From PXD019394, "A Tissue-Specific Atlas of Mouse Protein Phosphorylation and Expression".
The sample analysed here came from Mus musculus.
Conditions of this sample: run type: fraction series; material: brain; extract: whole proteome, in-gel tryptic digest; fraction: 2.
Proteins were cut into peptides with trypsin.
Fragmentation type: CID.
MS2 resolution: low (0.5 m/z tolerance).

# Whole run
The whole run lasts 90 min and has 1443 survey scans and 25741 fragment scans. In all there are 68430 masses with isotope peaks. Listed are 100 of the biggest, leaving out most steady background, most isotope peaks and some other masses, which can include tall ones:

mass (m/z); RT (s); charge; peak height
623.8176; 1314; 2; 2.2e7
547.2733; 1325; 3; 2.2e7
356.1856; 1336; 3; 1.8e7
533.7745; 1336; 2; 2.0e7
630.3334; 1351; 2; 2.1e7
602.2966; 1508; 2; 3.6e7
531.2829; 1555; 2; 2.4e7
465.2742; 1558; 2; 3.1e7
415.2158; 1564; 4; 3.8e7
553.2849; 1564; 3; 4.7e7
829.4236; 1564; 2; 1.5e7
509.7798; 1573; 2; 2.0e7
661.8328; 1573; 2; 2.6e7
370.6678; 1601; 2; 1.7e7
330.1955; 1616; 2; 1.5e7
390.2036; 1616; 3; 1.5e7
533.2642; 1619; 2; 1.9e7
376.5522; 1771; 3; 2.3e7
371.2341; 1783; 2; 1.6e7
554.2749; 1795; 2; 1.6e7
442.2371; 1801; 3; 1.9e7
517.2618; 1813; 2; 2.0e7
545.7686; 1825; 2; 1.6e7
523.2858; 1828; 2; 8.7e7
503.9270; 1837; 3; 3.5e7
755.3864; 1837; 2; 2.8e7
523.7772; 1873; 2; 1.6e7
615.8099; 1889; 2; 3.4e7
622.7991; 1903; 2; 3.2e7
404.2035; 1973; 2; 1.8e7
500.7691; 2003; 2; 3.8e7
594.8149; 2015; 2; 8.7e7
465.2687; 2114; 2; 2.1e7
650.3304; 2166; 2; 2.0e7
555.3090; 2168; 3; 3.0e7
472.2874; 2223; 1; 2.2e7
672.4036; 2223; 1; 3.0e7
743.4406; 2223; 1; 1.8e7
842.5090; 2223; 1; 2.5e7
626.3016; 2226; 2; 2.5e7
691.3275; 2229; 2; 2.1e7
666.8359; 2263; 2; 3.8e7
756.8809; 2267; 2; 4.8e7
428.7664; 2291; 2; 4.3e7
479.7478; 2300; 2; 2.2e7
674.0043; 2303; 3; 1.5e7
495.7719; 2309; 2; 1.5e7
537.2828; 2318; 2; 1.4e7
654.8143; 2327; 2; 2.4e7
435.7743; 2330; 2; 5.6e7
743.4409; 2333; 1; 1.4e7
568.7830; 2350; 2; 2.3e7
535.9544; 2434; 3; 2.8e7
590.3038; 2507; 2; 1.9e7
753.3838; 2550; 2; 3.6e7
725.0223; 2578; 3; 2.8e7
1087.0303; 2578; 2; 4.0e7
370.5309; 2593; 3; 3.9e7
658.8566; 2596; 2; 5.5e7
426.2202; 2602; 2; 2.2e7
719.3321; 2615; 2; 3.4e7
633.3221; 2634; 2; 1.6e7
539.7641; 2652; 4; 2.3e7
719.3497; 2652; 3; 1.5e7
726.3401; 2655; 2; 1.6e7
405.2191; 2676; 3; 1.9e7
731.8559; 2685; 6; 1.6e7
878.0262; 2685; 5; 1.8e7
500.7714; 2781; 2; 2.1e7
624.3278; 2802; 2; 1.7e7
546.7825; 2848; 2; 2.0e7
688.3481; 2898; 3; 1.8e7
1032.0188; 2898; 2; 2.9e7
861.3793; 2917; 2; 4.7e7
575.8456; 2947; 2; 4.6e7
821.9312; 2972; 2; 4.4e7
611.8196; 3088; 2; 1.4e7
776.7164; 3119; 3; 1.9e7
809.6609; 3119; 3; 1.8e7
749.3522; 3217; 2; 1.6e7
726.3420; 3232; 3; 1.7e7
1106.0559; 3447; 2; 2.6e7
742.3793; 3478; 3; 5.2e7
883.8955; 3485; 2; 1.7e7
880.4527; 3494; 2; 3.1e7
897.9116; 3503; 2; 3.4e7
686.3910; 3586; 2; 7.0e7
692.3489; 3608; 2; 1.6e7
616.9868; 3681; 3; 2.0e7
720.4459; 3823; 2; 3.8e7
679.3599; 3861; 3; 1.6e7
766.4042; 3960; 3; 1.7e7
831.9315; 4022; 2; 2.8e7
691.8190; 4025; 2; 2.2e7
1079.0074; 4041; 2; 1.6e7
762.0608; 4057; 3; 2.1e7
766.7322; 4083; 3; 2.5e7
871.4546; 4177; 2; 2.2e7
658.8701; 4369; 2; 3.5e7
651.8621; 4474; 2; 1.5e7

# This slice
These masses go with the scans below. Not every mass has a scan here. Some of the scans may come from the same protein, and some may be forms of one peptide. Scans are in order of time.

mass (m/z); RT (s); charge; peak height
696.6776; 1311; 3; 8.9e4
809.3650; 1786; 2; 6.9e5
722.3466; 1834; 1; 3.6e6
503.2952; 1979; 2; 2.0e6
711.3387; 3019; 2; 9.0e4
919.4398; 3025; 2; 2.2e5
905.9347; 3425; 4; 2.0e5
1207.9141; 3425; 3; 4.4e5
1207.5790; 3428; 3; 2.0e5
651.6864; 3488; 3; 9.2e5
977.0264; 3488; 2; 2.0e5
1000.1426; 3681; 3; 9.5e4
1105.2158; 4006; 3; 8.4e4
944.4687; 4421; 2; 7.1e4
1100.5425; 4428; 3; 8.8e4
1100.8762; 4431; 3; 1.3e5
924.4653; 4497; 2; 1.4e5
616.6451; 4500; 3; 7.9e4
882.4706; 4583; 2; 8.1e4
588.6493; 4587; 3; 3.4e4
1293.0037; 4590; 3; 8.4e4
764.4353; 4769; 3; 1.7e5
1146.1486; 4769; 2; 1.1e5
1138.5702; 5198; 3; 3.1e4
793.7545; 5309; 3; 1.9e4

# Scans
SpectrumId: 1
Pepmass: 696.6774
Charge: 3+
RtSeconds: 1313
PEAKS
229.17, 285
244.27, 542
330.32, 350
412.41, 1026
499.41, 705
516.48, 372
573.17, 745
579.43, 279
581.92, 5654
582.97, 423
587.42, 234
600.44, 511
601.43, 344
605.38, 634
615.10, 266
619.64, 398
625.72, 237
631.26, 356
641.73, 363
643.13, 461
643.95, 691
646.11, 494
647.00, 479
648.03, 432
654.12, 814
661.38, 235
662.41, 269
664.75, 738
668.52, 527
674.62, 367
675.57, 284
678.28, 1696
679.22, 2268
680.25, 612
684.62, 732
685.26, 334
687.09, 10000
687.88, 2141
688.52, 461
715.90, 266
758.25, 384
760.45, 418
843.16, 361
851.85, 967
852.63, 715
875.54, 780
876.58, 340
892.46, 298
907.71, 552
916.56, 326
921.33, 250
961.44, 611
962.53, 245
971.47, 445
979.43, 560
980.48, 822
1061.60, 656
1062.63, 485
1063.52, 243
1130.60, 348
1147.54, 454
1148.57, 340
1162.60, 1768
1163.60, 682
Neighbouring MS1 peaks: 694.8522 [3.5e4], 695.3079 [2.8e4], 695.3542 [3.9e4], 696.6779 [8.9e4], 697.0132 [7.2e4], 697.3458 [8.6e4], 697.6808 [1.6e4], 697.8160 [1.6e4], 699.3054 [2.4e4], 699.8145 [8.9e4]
What each peak is: {"573.17": "y5", "851.85": "y15²⁺", "916.56": "y16²⁺", "980.48": "y17²⁺", "654.12": "y17³⁺", "758.25": "b13²⁺", "892.46": "b15²⁺", "229.17": "a2"}
Hits:
1. KKEPQVSTTTHYN[+0.9840]HMGTK, tentative
2. KKEPQ[+0.9840]VSTTTHYNHMGTK, doubtful
The fragments leave the site open.

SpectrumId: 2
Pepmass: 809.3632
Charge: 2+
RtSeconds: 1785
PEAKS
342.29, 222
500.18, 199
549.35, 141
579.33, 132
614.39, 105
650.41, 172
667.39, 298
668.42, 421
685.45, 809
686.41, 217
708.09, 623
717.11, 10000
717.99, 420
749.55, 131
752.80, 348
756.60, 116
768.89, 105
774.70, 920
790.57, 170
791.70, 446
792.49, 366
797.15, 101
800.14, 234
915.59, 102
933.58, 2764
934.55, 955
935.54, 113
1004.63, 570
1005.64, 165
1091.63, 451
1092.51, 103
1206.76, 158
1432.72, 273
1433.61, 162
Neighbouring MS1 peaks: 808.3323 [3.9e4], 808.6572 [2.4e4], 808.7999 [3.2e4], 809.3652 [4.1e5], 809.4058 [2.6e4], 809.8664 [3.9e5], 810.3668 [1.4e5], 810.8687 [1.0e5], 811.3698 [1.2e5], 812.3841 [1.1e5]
What each peak is: {"749.55": "y7", "933.58": "y9", "1004.63": "y10", "1091.63": "y11", "1432.72": "y14", "717.11": "y14²⁺", "752.80": "y15²⁺", "614.39": "b6", "685.45": "b7", "915.59": "y9-H2O", "708.09": "y14-H2O²⁺", "667.39": "b7-H2O", "668.42": "b7-NH3", "686.41": "b7 M+1", "934.55": "y9 M+1", "1005.64": "y10 M+1", "1092.51": "y11 M+1", "1433.61": "y14 M+1"}
Hits:
1. NAPEDSAPSGSEESLK, confident

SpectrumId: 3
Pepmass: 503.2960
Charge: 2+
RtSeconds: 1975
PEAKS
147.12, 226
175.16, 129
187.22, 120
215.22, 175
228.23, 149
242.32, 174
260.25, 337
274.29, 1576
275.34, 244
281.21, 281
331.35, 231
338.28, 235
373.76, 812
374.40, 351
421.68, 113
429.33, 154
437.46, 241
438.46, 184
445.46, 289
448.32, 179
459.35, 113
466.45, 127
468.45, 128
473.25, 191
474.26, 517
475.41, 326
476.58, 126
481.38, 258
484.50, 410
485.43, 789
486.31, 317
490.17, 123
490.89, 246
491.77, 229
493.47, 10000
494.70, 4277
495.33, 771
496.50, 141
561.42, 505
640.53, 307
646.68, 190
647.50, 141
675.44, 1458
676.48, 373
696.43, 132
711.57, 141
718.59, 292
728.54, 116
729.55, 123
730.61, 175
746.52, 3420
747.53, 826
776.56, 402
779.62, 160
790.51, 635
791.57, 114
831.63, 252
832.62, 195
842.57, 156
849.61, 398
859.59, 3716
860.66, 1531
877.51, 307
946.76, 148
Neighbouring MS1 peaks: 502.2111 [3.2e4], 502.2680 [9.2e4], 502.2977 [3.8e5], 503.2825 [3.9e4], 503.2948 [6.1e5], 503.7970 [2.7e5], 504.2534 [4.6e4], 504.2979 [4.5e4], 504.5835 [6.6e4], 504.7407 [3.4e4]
What each peak is: nothing assigned
Hits: no reliable match

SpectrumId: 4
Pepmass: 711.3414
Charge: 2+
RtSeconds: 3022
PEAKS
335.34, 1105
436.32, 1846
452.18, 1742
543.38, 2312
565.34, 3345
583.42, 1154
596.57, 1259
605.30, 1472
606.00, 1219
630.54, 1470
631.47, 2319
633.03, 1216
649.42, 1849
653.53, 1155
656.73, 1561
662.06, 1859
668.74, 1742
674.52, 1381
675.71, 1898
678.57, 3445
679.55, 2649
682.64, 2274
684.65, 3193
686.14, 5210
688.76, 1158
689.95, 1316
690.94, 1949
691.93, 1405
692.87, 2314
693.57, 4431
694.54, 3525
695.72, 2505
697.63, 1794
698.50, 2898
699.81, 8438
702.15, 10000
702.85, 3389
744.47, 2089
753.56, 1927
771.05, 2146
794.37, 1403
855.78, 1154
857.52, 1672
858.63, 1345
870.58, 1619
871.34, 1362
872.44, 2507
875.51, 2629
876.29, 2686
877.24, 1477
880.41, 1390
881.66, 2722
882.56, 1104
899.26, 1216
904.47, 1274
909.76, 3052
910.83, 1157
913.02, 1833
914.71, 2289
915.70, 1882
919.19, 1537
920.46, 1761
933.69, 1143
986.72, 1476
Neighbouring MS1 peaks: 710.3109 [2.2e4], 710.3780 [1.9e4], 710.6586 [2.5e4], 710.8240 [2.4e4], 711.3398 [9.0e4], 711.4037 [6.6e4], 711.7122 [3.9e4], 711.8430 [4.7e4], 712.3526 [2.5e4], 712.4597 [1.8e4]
What each peak is: {"335.34": "y2", "436.32": "y3", "565.34": "y4", "678.57": "y5", "920.46": "y7", "662.06": "y10²⁺", "631.47": "b5", "744.47": "b6", "857.52": "b7", "986.72": "b8", "702.15": "p-H2O²⁺"}
Hits:
1. VLC[+57.0215]EELLETC[+57.0215]R, confident

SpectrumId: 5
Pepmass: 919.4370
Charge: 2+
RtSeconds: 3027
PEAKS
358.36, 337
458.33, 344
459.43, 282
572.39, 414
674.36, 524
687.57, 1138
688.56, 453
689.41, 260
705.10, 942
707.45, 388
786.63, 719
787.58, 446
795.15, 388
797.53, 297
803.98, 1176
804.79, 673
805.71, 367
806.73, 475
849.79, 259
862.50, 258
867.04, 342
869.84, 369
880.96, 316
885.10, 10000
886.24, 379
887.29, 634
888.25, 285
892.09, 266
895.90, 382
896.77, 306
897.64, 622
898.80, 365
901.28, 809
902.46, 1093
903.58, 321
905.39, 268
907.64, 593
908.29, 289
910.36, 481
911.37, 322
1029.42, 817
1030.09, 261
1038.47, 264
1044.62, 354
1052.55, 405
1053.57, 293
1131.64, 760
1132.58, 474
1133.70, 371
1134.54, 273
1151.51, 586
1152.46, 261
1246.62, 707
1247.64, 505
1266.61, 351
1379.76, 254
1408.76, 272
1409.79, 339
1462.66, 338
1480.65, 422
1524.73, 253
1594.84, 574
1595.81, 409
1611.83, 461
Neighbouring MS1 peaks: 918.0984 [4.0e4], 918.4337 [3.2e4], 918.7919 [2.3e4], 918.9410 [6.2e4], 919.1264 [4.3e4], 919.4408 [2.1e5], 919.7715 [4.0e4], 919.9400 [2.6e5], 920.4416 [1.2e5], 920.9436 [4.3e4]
What each peak is: {"358.36": "y3", "572.39": "y5", "687.57": "y6", "786.63": "y7", "458.33": "y8²⁺", "1044.62": "y9", "1131.64": "y10", "1246.62": "y11", "1409.79": "y12", "705.10": "y12²⁺", "1524.73": "y13", "1611.83": "y14", "707.45": "b6", "1052.55": "b9", "1151.51": "b10", "1266.61": "b11", "1379.76": "b12", "1480.65": "b13", "897.64": "y8-H2O", "905.39": "b8-H2O", "1462.66": "b13-H2O", "688.56": "y6 M+1", "787.58": "y7 M+1", "898.80": "y8-H2O M+1", "1053.57": "b9 M+1", "1132.58": "y10 M+1", "1152.46": "b10 M+1", "1247.64": "y11 M+1"}
Hits:
1. ILSDYDSEEVDLTNPK, confident

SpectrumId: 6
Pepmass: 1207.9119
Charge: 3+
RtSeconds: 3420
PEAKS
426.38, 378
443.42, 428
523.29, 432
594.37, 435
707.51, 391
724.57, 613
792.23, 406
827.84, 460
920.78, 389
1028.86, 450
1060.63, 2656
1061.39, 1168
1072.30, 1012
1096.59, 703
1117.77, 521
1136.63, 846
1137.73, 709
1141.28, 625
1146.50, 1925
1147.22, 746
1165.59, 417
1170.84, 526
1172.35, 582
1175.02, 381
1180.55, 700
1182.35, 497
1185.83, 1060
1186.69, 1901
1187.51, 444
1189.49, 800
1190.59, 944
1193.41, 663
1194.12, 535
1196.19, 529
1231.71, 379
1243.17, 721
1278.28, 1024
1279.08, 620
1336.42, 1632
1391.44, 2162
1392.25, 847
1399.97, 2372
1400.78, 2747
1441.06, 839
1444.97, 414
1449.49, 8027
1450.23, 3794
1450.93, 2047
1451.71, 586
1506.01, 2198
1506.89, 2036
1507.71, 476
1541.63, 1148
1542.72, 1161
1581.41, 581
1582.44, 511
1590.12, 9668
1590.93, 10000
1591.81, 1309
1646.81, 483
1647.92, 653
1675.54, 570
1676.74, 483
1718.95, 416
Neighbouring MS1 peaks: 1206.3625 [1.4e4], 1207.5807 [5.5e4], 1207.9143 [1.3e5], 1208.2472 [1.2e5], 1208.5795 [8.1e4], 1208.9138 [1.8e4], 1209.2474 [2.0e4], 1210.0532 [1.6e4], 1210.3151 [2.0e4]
What each peak is: {"1096.59": "y10", "827.84": "y15²⁺", "920.78": "y17²⁺", "1028.86": "y19²⁺", "1072.30": "y20²⁺", "1186.69": "y22²⁺", "1243.17": "y23²⁺", "1336.42": "y25²⁺", "1399.97": "y26²⁺", "1449.49": "y27²⁺", "1506.01": "y28²⁺", "1541.63": "y29²⁺", "1590.12": "y30²⁺", "1060.63": "y30³⁺", "1117.77": "y32³⁺", "1146.50": "y33³⁺", "443.42": "b5", "724.57": "b8", "1581.41": "y30-H2O²⁺", "523.29": "b6-NH3", "594.37": "b7-NH3", "707.51": "b8-NH3", "1450.93": "a15", "1391.44": "y26-H2O²⁺ or y26-NH3²⁺", "1441.06": "y27-H2O²⁺ or y27-NH3²⁺"}
Hits:
1. LASGNPAIVQDAIVESSEGEATQQ[+0.9840]EPEHGEDTIAK, tentative
2. LASGNPAIVQDAIVESSEGEATQ[+0.9840]QEPEHGEDTIAK, tentative
The fragments leave the site open.

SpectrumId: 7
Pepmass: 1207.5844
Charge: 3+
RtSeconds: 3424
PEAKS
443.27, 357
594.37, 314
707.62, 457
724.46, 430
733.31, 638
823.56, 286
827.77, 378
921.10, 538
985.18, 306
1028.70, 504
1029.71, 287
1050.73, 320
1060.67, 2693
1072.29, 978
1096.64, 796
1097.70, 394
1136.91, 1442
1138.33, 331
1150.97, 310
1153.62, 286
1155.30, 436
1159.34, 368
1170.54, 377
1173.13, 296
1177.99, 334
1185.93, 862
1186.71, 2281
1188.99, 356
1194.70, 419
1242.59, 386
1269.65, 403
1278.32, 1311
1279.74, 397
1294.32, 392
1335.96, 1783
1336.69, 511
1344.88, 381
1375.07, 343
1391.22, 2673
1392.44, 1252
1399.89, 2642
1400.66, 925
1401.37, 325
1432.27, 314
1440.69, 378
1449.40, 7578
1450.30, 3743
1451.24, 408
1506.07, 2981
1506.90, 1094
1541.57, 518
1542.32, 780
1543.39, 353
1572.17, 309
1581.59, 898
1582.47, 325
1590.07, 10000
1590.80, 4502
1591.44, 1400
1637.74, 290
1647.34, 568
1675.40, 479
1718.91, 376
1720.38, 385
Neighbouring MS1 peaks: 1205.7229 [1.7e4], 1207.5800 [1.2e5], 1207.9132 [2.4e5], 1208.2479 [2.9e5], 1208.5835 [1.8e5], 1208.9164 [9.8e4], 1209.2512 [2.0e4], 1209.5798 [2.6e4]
What each peak is: {"733.31": "y7", "1096.64": "y10", "1028.70": "y19²⁺", "1072.29": "y20²⁺", "1136.91": "y21²⁺", "1185.93": "y22²⁺", "1242.59": "y23²⁺", "1278.32": "y24²⁺", "1335.96": "y25²⁺", "1399.89": "y26²⁺", "1449.40": "y27²⁺", "1506.07": "y28²⁺", "1541.57": "y29²⁺", "1590.07": "y30²⁺", "1060.67": "y30³⁺", "1675.40": "y32²⁺", "1718.91": "y33²⁺", "443.27": "b5", "724.46": "b8", "823.56": "b9", "1336.69": "y12-NH3", "1581.59": "y30-NH3²⁺", "594.37": "b7-NH3", "1097.70": "y10 M+1"}
Hits:
1. LASGNPAIVQDAIVESSEGEATQQEPEHGEDTIAK, fairly confident

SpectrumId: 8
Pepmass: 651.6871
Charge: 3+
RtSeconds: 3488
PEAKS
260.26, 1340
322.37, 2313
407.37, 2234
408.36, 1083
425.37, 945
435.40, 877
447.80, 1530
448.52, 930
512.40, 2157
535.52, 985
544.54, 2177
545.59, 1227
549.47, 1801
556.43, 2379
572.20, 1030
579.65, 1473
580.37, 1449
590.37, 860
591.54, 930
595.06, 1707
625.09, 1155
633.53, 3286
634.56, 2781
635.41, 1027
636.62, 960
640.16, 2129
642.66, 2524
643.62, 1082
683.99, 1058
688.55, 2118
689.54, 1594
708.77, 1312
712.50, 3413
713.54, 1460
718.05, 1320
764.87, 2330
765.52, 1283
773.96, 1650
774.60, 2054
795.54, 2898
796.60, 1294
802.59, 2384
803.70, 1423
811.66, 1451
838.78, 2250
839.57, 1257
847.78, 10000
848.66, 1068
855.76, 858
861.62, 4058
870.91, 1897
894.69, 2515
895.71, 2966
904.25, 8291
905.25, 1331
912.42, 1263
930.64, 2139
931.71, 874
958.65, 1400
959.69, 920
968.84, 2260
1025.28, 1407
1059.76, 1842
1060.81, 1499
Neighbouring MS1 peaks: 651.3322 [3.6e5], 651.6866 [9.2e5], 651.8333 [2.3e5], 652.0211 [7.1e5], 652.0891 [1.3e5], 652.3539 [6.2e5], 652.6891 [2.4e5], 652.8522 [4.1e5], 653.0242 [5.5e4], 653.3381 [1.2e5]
What each peak is: {"260.26": "y2", "688.55": "y6", "930.64": "y8", "640.16": "y11²⁺", "774.60": "y13²⁺", "912.42": "y15²⁺", "512.40": "b8²⁺", "633.53": "b10²⁺", "847.78": "b14²⁺", "904.25": "b15²⁺", "931.71": "y8 M+1"}
Hits:
1. EM[+15.9949]ERIKGYQ[+0.9840]LLAMLLK, fairly confident

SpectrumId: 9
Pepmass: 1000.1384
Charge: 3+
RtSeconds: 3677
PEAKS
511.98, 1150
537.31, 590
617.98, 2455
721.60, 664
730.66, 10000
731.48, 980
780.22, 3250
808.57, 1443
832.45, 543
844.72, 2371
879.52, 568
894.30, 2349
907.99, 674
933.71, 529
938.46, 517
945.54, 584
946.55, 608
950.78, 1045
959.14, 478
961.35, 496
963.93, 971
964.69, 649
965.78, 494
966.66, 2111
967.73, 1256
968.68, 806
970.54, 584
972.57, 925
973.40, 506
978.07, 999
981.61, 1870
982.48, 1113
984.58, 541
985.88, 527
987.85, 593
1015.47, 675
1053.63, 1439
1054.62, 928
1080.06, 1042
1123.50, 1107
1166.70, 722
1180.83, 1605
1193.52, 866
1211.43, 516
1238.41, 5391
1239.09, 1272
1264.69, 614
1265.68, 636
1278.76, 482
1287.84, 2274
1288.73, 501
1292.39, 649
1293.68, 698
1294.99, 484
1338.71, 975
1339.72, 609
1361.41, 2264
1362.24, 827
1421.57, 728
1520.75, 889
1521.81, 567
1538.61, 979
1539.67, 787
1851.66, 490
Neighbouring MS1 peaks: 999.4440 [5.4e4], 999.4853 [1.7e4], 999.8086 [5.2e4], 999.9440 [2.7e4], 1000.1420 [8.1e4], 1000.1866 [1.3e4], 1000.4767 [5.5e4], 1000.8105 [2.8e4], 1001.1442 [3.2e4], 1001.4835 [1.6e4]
What each peak is: {"730.66": "y13²⁺", "780.22": "y14²⁺", "844.72": "y15²⁺", "894.30": "y16²⁺", "950.78": "y17²⁺", "1015.47": "y18²⁺", "1080.06": "y19²⁺", "1123.50": "y20²⁺", "1180.83": "y21²⁺", "1238.41": "y22²⁺", "1361.41": "y24²⁺", "1211.43": "b10", "1538.61": "b13", "1193.52": "b10-H2O", "1421.57": "b12-H2O", "1520.75": "b13-H2O", "1521.81": "b13-H2O M+1", "1539.67": "b13 M+1"}
Hits:
1. EFFVDDSEEIVEVPQPDPN[+0.9840]QPKPEGR, doubtful
2. EFFVDDSEEIVEVPQ[+0.9840]PDPNQPKPEGR, doubtful
3. EFFVDDSEEIVEVPQPDPNQ[+0.9840]PKPEGR, doubtful
The fragments leave the site open.

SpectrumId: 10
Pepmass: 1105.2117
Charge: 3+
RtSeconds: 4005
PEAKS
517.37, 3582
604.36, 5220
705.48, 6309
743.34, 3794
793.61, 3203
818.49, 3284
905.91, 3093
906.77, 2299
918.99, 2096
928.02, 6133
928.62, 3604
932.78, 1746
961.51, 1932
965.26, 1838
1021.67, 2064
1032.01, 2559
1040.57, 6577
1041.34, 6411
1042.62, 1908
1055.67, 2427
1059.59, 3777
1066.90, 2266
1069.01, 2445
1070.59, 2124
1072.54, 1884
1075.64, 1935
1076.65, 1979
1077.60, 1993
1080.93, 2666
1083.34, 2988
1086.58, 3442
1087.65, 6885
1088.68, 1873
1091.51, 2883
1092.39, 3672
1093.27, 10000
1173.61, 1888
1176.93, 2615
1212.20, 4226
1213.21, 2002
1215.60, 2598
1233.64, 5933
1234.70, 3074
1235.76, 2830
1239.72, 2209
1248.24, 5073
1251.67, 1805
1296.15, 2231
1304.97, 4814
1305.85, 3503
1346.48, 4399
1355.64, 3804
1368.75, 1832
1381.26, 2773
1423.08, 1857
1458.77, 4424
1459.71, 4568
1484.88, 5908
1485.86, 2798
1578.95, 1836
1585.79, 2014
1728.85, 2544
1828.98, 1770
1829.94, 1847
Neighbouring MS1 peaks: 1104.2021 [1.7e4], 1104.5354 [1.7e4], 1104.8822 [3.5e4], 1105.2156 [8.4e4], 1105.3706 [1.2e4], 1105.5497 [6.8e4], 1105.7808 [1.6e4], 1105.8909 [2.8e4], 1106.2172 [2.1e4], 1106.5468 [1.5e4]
What each peak is: {"517.37": "y5", "604.36": "y6", "705.48": "y7", "818.49": "y8", "1059.59": "y10", "1173.61": "y11", "1484.88": "y14", "1585.79": "y15", "793.61": "y15²⁺", "928.02": "y18²⁺", "1040.57": "y20²⁺", "1091.51": "y21²⁺", "1176.93": "y24²⁺", "1212.20": "y25²⁺", "961.51": "b12", "1075.64": "b14", "1233.64": "b16", "1458.77": "b18", "1828.98": "b22", "1070.59": "b25²⁺", "1304.97": "b29²⁺", "1355.64": "b30²⁺", "1042.62": "y10-NH3", "1215.60": "b16-H2O", "905.91": "b22-H2O²⁺", "1346.48": "b30-H2O²⁺", "1234.70": "b16 M+1", "1459.71": "b18 M+1", "1485.86": "y14 M+1", "1829.94": "b22 M+1"}
Hits:
1. FGAMGGGGPSAAGGGTPQPTATPTLNQLLTSPSSAR via the M+1 peak, tentative
2. FGAMGGGGPSAAGGGTPQ[+0.9840]PTATPTLNQLLTSPSSAR, doubtful
The 1 Da shift has two readings: isotope or deamidation.

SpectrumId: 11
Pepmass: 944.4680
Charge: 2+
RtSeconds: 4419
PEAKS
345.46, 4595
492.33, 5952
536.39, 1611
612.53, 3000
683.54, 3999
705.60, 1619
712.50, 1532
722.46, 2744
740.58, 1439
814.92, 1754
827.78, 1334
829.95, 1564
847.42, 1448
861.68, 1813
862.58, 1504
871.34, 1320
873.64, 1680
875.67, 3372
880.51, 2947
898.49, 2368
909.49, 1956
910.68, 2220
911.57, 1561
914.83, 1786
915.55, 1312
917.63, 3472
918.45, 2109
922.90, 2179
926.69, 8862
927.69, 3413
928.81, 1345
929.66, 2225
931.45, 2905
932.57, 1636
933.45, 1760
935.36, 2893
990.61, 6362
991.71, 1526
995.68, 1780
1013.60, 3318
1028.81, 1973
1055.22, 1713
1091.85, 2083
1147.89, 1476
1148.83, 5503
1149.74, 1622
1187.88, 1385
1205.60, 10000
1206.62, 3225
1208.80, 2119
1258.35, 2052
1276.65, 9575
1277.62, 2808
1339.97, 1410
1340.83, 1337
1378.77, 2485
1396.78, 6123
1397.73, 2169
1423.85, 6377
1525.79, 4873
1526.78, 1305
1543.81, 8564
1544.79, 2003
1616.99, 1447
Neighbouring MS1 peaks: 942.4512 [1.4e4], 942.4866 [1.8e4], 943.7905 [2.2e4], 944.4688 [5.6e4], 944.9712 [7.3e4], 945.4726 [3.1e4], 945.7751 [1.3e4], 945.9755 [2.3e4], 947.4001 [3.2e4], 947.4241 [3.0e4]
What each peak is: {"345.46": "y3", "492.33": "y4", "705.60": "y6", "875.67": "y8", "990.61": "y9", "1091.85": "y10", "1148.83": "y11", "1205.60": "y12", "1276.65": "y13", "1423.85": "y14", "612.53": "b5", "683.54": "b6", "740.58": "b7", "898.49": "b9", "1013.60": "b10", "1396.78": "b14", "1543.81": "b15", "722.46": "b7-H2O", "880.51": "b9-H2O", "995.68": "b10-H2O", "1378.77": "b14-H2O", "1525.79": "b15-H2O", "712.50": "a7 or y14²⁺", "991.71": "y9 M+1", "1149.74": "y11 M+1", "1206.62": "y12 M+1", "1277.62": "y13 M+1", "1397.73": "b14 M+1", "1544.79": "b15 M+1"}
Hits:
1. YGMLFAGGTN[+0.9840]GLNVFPTK, confident

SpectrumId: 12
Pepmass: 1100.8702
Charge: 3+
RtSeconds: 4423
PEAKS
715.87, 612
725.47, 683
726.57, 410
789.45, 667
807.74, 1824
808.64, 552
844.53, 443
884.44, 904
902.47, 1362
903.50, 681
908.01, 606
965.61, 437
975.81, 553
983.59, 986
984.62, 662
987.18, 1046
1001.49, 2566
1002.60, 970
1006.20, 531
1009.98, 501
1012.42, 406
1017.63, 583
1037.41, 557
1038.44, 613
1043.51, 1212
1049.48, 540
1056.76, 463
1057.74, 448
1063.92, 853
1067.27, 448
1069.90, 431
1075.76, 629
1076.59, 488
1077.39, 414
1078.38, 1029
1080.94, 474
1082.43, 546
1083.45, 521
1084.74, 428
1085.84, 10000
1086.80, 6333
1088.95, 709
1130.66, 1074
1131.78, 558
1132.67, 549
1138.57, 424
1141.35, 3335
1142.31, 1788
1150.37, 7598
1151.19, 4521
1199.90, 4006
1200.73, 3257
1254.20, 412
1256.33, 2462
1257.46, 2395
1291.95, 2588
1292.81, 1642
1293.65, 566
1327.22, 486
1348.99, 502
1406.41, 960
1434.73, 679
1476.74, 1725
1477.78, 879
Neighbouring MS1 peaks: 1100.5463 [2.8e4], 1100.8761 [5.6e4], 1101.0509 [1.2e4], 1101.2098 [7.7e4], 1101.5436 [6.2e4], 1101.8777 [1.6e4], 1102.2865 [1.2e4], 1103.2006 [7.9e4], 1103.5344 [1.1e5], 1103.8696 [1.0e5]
What each peak is: nothing assigned
Hits: no reliable match

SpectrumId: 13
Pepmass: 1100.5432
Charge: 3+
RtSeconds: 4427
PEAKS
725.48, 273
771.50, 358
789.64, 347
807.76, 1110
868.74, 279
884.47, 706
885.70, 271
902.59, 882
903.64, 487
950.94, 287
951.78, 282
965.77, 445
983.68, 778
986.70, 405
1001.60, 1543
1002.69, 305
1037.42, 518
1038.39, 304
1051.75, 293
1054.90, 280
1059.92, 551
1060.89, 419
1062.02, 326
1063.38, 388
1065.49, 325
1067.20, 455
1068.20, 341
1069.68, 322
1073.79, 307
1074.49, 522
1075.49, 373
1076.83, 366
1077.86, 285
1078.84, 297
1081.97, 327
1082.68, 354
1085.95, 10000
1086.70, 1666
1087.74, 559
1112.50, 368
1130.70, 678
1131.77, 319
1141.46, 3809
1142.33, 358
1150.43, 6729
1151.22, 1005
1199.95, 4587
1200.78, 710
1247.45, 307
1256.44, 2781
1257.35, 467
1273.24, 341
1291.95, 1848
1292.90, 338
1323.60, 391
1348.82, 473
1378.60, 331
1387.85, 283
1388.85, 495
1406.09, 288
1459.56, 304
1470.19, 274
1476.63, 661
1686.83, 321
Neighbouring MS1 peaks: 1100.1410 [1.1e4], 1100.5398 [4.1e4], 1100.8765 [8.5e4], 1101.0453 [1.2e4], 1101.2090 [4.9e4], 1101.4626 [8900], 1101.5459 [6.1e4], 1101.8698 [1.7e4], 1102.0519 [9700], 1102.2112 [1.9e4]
What each peak is: {"807.76": "y15²⁺", "1085.95": "y21²⁺", "1150.43": "y22²⁺", "1199.95": "y23²⁺", "1256.44": "y24²⁺", "1291.95": "y25²⁺", "1406.09": "y27²⁺", "789.64": "b8", "902.59": "b9", "1001.60": "b10", "1130.70": "b11", "1686.83": "b17", "1141.46": "y22-H2O²⁺", "771.50": "b8-H2O", "983.68": "b10-H2O", "903.64": "b9 M+1", "1002.69": "b10 M+1", "1131.77": "b11 M+1"}
Hits:
1. DSASEDLALVEPGSDSLPSPGASHLFPTYLAR, fairly confident

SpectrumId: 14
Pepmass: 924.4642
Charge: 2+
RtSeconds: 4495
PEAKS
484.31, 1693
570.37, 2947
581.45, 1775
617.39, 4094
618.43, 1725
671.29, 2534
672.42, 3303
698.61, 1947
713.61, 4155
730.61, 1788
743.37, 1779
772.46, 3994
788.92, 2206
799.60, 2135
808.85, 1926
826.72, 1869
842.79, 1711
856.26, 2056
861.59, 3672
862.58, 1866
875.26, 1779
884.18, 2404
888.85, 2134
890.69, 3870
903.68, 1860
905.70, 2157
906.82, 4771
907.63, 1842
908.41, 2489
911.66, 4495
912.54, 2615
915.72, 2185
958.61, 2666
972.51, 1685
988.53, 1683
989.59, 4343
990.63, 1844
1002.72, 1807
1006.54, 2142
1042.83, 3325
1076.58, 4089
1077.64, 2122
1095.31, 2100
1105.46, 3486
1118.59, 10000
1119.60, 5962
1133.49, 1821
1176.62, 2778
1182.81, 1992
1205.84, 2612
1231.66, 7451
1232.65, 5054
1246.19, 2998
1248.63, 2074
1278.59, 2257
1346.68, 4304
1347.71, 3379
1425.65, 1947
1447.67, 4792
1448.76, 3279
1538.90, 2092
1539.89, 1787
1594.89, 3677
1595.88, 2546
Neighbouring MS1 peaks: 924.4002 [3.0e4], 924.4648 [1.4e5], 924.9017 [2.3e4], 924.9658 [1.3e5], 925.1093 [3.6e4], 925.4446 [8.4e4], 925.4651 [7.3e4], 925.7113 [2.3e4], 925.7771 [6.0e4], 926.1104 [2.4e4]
What each peak is: {"570.37": "y4", "861.59": "y6", "989.59": "y7", "1118.59": "y8", "1231.66": "y9", "1346.68": "y10", "1447.67": "y11", "1594.89": "y12", "617.39": "b6", "1278.59": "b11", "1425.65": "b12", "1538.90": "b13", "972.51": "y7-NH3", "484.31": "b5-H2O", "1133.49": "b10-NH3", "915.72": "p-H2O²⁺", "618.43": "b6 M+1", "862.58": "y6 M+1", "990.63": "y7 M+1", "1119.60": "y8 M+1", "1232.65": "y9 M+1", "1347.71": "y10 M+1", "1448.76": "y11 M+1", "1539.89": "b13 M+1", "1595.88": "y12 M+1"}
Hits:
1. PGVFTDIEQYQFLYK, confident

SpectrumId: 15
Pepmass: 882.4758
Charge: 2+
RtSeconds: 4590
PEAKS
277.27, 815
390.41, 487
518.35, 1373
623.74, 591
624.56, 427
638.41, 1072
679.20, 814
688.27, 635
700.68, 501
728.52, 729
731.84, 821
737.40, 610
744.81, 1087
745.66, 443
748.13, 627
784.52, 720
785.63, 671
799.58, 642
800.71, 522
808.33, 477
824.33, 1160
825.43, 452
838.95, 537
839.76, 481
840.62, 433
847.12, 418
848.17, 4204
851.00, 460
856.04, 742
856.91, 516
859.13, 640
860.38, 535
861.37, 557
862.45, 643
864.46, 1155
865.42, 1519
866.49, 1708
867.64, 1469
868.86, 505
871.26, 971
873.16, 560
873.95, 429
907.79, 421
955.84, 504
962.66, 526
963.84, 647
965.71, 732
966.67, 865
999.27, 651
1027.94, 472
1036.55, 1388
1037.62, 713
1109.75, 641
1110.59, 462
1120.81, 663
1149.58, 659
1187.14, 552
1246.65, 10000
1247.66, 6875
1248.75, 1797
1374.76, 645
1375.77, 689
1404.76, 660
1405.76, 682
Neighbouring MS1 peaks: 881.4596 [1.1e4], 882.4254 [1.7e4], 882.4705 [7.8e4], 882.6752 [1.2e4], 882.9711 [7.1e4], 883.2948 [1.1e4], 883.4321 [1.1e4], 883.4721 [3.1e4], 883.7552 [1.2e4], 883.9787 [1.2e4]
What each peak is: {"638.41": "y6", "737.40": "y7", "866.49": "y8", "1036.55": "y10", "1149.58": "y11", "1246.65": "y12", "1374.76": "y13", "744.81": "y14²⁺", "277.27": "b2", "390.41": "b3", "518.35": "b4", "728.52": "b6", "799.58": "b7", "679.20": "y13-H2O²⁺", "1109.75": "b10-NH3", "1037.62": "y10 M+1", "1110.59": "b10-NH3 M+1", "1247.66": "y12 M+1", "1375.77": "y13 M+1"}
Hits:
1. YLLQPIAVEVFSGDGR, fairly confident

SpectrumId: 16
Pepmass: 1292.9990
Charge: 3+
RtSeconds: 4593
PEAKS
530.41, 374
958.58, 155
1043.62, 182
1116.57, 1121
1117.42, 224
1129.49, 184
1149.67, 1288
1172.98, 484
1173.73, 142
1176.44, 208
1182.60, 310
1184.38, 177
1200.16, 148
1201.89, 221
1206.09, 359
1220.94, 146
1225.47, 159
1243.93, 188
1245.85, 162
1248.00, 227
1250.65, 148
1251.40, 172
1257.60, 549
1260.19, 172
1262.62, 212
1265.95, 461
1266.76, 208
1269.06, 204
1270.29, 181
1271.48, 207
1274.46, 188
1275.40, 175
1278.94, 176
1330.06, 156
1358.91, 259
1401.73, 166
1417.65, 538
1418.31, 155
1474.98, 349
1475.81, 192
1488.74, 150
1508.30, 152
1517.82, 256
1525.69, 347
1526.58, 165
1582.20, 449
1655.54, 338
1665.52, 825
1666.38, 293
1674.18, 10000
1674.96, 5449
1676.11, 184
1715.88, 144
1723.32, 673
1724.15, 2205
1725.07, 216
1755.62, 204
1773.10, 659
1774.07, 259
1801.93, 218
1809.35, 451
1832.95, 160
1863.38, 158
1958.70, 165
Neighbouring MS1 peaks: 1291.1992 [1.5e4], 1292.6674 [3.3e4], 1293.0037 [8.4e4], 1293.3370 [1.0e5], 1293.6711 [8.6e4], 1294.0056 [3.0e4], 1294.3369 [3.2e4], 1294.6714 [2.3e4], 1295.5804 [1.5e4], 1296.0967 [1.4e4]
What each peak is: {"1517.82": "y15", "1172.98": "y23²⁺", "1417.65": "y28²⁺", "1525.69": "y30²⁺", "1582.20": "y31²⁺", "1674.18": "y33²⁺", "1116.57": "y33³⁺", "1724.15": "y34²⁺", "1149.67": "y34³⁺", "530.41": "b5", "1723.32": "b34²⁺", "1773.10": "b35²⁺", "1665.52": "y33-H2O²⁺"}
Hits:
1. FLAVVPSLTDSSESVSGQRPNTSVEQ[+0.9840]GSGLLSTLVGEK, tentative
2. FLAVVPSLTDSSESVSGQRPN[+0.9840]TSVEQGSGLLSTLVGEK, doubtful
3. FLAVVPSLTDSSESVSGQ[+0.9840]RPNTSVEQGSGLLSTLVGEK, doubtful
The fragments leave the site open.

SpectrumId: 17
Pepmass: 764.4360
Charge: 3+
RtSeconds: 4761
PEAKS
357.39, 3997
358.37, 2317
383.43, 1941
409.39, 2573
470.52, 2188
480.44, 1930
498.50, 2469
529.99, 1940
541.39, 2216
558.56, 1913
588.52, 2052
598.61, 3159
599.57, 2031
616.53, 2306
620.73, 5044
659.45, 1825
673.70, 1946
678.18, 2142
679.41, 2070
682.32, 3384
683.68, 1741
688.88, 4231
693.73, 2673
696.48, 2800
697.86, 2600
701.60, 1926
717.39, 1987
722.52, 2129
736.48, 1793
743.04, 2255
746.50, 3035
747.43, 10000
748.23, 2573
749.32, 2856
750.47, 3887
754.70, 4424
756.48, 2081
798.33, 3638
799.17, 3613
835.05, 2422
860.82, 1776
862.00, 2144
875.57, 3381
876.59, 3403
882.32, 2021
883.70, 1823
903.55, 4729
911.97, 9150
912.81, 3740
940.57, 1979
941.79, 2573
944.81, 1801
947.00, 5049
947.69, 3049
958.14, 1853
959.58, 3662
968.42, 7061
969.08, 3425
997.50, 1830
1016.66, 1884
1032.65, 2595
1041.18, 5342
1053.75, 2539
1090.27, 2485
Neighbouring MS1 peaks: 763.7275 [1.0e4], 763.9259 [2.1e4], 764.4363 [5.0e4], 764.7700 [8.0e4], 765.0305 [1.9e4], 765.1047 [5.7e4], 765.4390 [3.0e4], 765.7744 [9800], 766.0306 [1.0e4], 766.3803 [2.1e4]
What each peak is: {"357.39": "y3", "470.52": "y4", "541.39": "y5", "598.61": "y6", "941.79": "y9", "693.73": "y13²⁺", "798.33": "y15²⁺", "498.50": "b5", "696.48": "b7", "1053.75": "b10", "911.97": "b18²⁺", "968.42": "b19²⁺", "1016.66": "b20²⁺", "383.43": "b4-H2O", "480.44": "b5-H2O"}
Hits:
1. VISTPPTPIFPISDDIGAIPIK, fairly confident

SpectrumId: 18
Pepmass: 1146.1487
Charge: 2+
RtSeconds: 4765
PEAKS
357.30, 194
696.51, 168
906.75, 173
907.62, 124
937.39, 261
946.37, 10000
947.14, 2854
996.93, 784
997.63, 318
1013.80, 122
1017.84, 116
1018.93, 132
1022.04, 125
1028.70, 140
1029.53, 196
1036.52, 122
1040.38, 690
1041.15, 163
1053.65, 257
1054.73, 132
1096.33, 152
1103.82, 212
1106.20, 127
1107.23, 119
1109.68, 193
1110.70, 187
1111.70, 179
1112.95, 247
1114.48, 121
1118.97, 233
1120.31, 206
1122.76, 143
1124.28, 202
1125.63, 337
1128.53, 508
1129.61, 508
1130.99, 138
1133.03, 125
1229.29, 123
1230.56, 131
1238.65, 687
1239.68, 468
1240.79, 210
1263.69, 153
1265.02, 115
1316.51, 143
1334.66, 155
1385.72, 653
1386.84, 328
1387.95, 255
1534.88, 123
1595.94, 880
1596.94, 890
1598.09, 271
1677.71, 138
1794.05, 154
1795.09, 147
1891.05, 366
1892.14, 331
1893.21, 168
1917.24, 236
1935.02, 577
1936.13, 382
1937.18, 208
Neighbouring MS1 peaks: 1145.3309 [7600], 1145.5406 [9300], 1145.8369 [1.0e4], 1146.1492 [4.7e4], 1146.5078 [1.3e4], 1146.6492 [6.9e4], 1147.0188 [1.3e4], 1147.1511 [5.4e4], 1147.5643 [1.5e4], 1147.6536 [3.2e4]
What each peak is: {"1238.65": "y12", "1385.72": "y13", "1595.94": "y15", "1891.05": "y18", "946.37": "y18²⁺", "1053.65": "b10", "1263.69": "b12", "1935.02": "b19", "1054.73": "b10 M+1", "1239.68": "y12 M+1", "1386.84": "y13 M+1", "1596.94": "y15 M+1", "1892.14": "y18 M+1", "1936.13": "b19 M+1"}
Hits:
1. VISTPPTPIFPISDDIGAIPIK, fairly confident

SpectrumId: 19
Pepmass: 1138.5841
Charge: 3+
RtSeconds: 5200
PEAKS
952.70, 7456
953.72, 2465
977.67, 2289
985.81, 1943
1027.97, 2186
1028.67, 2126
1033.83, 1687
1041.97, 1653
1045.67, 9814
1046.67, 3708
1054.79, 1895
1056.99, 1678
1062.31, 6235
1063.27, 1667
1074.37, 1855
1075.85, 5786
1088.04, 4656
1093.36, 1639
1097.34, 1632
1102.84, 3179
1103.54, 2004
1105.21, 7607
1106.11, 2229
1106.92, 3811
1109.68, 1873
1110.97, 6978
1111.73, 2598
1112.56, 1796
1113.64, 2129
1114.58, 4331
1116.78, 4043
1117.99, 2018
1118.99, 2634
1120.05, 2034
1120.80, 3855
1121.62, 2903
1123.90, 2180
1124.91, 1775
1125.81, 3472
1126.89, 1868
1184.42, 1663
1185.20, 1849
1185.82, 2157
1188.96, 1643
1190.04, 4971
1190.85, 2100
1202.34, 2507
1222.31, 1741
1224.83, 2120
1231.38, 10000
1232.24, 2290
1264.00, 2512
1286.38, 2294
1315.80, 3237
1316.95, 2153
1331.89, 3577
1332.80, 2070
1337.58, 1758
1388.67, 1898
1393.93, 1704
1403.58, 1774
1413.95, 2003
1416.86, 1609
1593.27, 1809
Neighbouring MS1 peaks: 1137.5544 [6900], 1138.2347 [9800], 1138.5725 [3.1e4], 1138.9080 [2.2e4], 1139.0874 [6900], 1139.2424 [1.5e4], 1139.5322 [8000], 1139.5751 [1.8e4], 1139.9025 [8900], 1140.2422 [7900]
What each peak is: {"1028.67": "y10", "1331.89": "y13", "1337.58": "y25²⁺", "1114.58": "b11", "977.67": "b18²⁺", "1041.97": "b19²⁺", "1106.92": "b20²⁺", "1332.80": "y13 M+1"}
Hits:
1. GIQSLQISEASKTDKHETEESSVVGLSSPELK, doubtful
2. LLSPSEDPIPTLQEDFWINATPMETTTPLR via the M+1 peak, doubtful
The evidence is split between these peptides.

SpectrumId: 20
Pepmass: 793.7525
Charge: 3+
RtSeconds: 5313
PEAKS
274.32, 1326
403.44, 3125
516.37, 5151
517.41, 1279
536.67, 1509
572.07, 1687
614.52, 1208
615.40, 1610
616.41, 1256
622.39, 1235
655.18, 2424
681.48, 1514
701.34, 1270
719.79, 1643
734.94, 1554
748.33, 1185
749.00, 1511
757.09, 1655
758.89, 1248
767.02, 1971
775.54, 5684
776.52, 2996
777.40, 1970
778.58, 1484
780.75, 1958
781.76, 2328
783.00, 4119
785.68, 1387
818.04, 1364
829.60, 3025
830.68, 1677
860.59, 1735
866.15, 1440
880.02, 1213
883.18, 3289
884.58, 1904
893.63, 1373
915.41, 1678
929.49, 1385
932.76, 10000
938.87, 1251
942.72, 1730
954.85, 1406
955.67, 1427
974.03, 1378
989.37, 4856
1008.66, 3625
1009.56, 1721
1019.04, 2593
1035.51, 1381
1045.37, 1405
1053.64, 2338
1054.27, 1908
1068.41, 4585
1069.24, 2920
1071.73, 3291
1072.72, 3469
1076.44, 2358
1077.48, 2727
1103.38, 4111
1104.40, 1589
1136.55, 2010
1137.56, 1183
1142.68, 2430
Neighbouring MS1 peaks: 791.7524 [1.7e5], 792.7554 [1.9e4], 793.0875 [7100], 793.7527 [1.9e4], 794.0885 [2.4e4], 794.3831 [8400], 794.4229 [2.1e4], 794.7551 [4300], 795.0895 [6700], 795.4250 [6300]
What each peak is: {"274.32": "y2", "403.44": "y3", "516.37": "y4", "615.40": "y5", "893.63": "y7", "1008.66": "y8", "1136.55": "y9", "655.18": "y11²⁺", "719.79": "y12²⁺", "1077.48": "y18²⁺", "829.60": "b7", "942.72": "b8", "1071.73": "b9", "1142.68": "b10", "572.07": "b10²⁺", "622.39": "b11²⁺", "883.18": "b15²⁺", "932.76": "b16²⁺", "989.37": "b17²⁺", "1103.38": "b19²⁺", "1053.64": "b18²⁺ or b9-H2O", "517.41": "y4 M+1", "830.68": "b7 M+1", "1009.56": "y8 M+1", "1137.56": "y9 M+1"}
Hits:
1. LIVQDFILEATQDDYVLEVR, confident

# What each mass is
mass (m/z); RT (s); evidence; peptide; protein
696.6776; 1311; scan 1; KKEPQVSTTTHYN[+0.9840]HMGTK (uncertain); Ptprz1, if the peptide is right
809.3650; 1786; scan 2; NAPEDSAPSGSEESLK; Ptprz1
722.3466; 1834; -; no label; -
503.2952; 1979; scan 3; no label; -
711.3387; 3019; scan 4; VLC[+57.0215]EELLETC[+57.0215]R; Zfyve26
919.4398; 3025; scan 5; ILSDYDSEEVDLTNPK; Wdfy3
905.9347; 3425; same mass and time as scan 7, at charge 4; LASGNPAIVQDAIVESSEGEATQQEPEHGEDTIAK; Wdfy3
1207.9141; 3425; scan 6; LASGNPAIVQDAIVESSEGEATQQ[+0.9840]EPEHGEDTIAK (site uncertain); Wdfy3
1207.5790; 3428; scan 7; LASGNPAIVQDAIVESSEGEATQQEPEHGEDTIAK; Wdfy3
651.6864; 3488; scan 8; EM[+15.9949]ERIKGYQ[+0.9840]LLAMLLK; Wdfy3
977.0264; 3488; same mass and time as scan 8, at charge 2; EM[+15.9949]ERIKGYQ[+0.9840]LLAMLLK; Wdfy3
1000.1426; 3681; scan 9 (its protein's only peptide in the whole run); EFFVDDSEEIVEVPQPDPN[+0.9840]QPKPEGR (site uncertain); a variant or close relative of Dip2b (rests on one peptide)
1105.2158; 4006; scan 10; FGAMGGGGPSAAGGGTPQPTATPTLNQLLTSPSSAR via the M+1 peak (uncertain); Arid1a
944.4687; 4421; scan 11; YGMLFAGGTN[+0.9840]GLNVFPTK; Nup214
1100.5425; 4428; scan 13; DSASEDLALVEPGSDSLPSPGASHLFPTYLAR; Zfyve26
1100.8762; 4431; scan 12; no label; -
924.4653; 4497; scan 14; PGVFTDIEQYQFLYK; Ptprz1
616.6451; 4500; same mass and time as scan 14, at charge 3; PGVFTDIEQYQFLYK; Ptprz1
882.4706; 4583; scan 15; YLLQPIAVEVFSGDGR; Wdfy3
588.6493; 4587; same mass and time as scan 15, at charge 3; YLLQPIAVEVFSGDGR; Wdfy3
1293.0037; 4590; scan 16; FLAVVPSLTDSSESVSGQRPNTSVEQ[+0.9840]GSGLLSTLVGEK (uncertain); Wdfy3, if the peptide is right
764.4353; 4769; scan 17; VISTPPTPIFPISDDIGAIPIK; Ptprz1
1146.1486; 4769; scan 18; VISTPPTPIFPISDDIGAIPIK; Ptprz1
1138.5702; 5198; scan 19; GIQSLQISEASKTDKHETEESSVVGLSSPELK (only a guess); -
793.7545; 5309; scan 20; LIVQDFILEATQDDYVLEVR; Ptprz1

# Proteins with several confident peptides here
- Scans 2, 14, 17, 18 and 20: 4 peptides of Receptor-type tyrosine-protein phosphatase zeta (Ptprz1, B9EKR1). These scans cover residues 637-652, 1678-1699, 2162-2181 and 2260-2274 of its 2312 residues. Scan 1 may belong here too.
- Scans 4 and 13: 2 peptides of Zinc finger FYVE domain-containing protein 26 (Zfyve26, Q5DU37). These scans cover residues 232-242 and 517-548 of its 2529 residues.
- Scans 5, 6, 7, 8 and 15: 4 peptides of WD repeat and FYVE domain-containing protein 3 (Wdfy3, Q6VNB8). These scans cover residues 1447-1462, 2426-2460, 2604-2619 and 2714-2729 of its 3508 residues. Scan 16 may belong here too.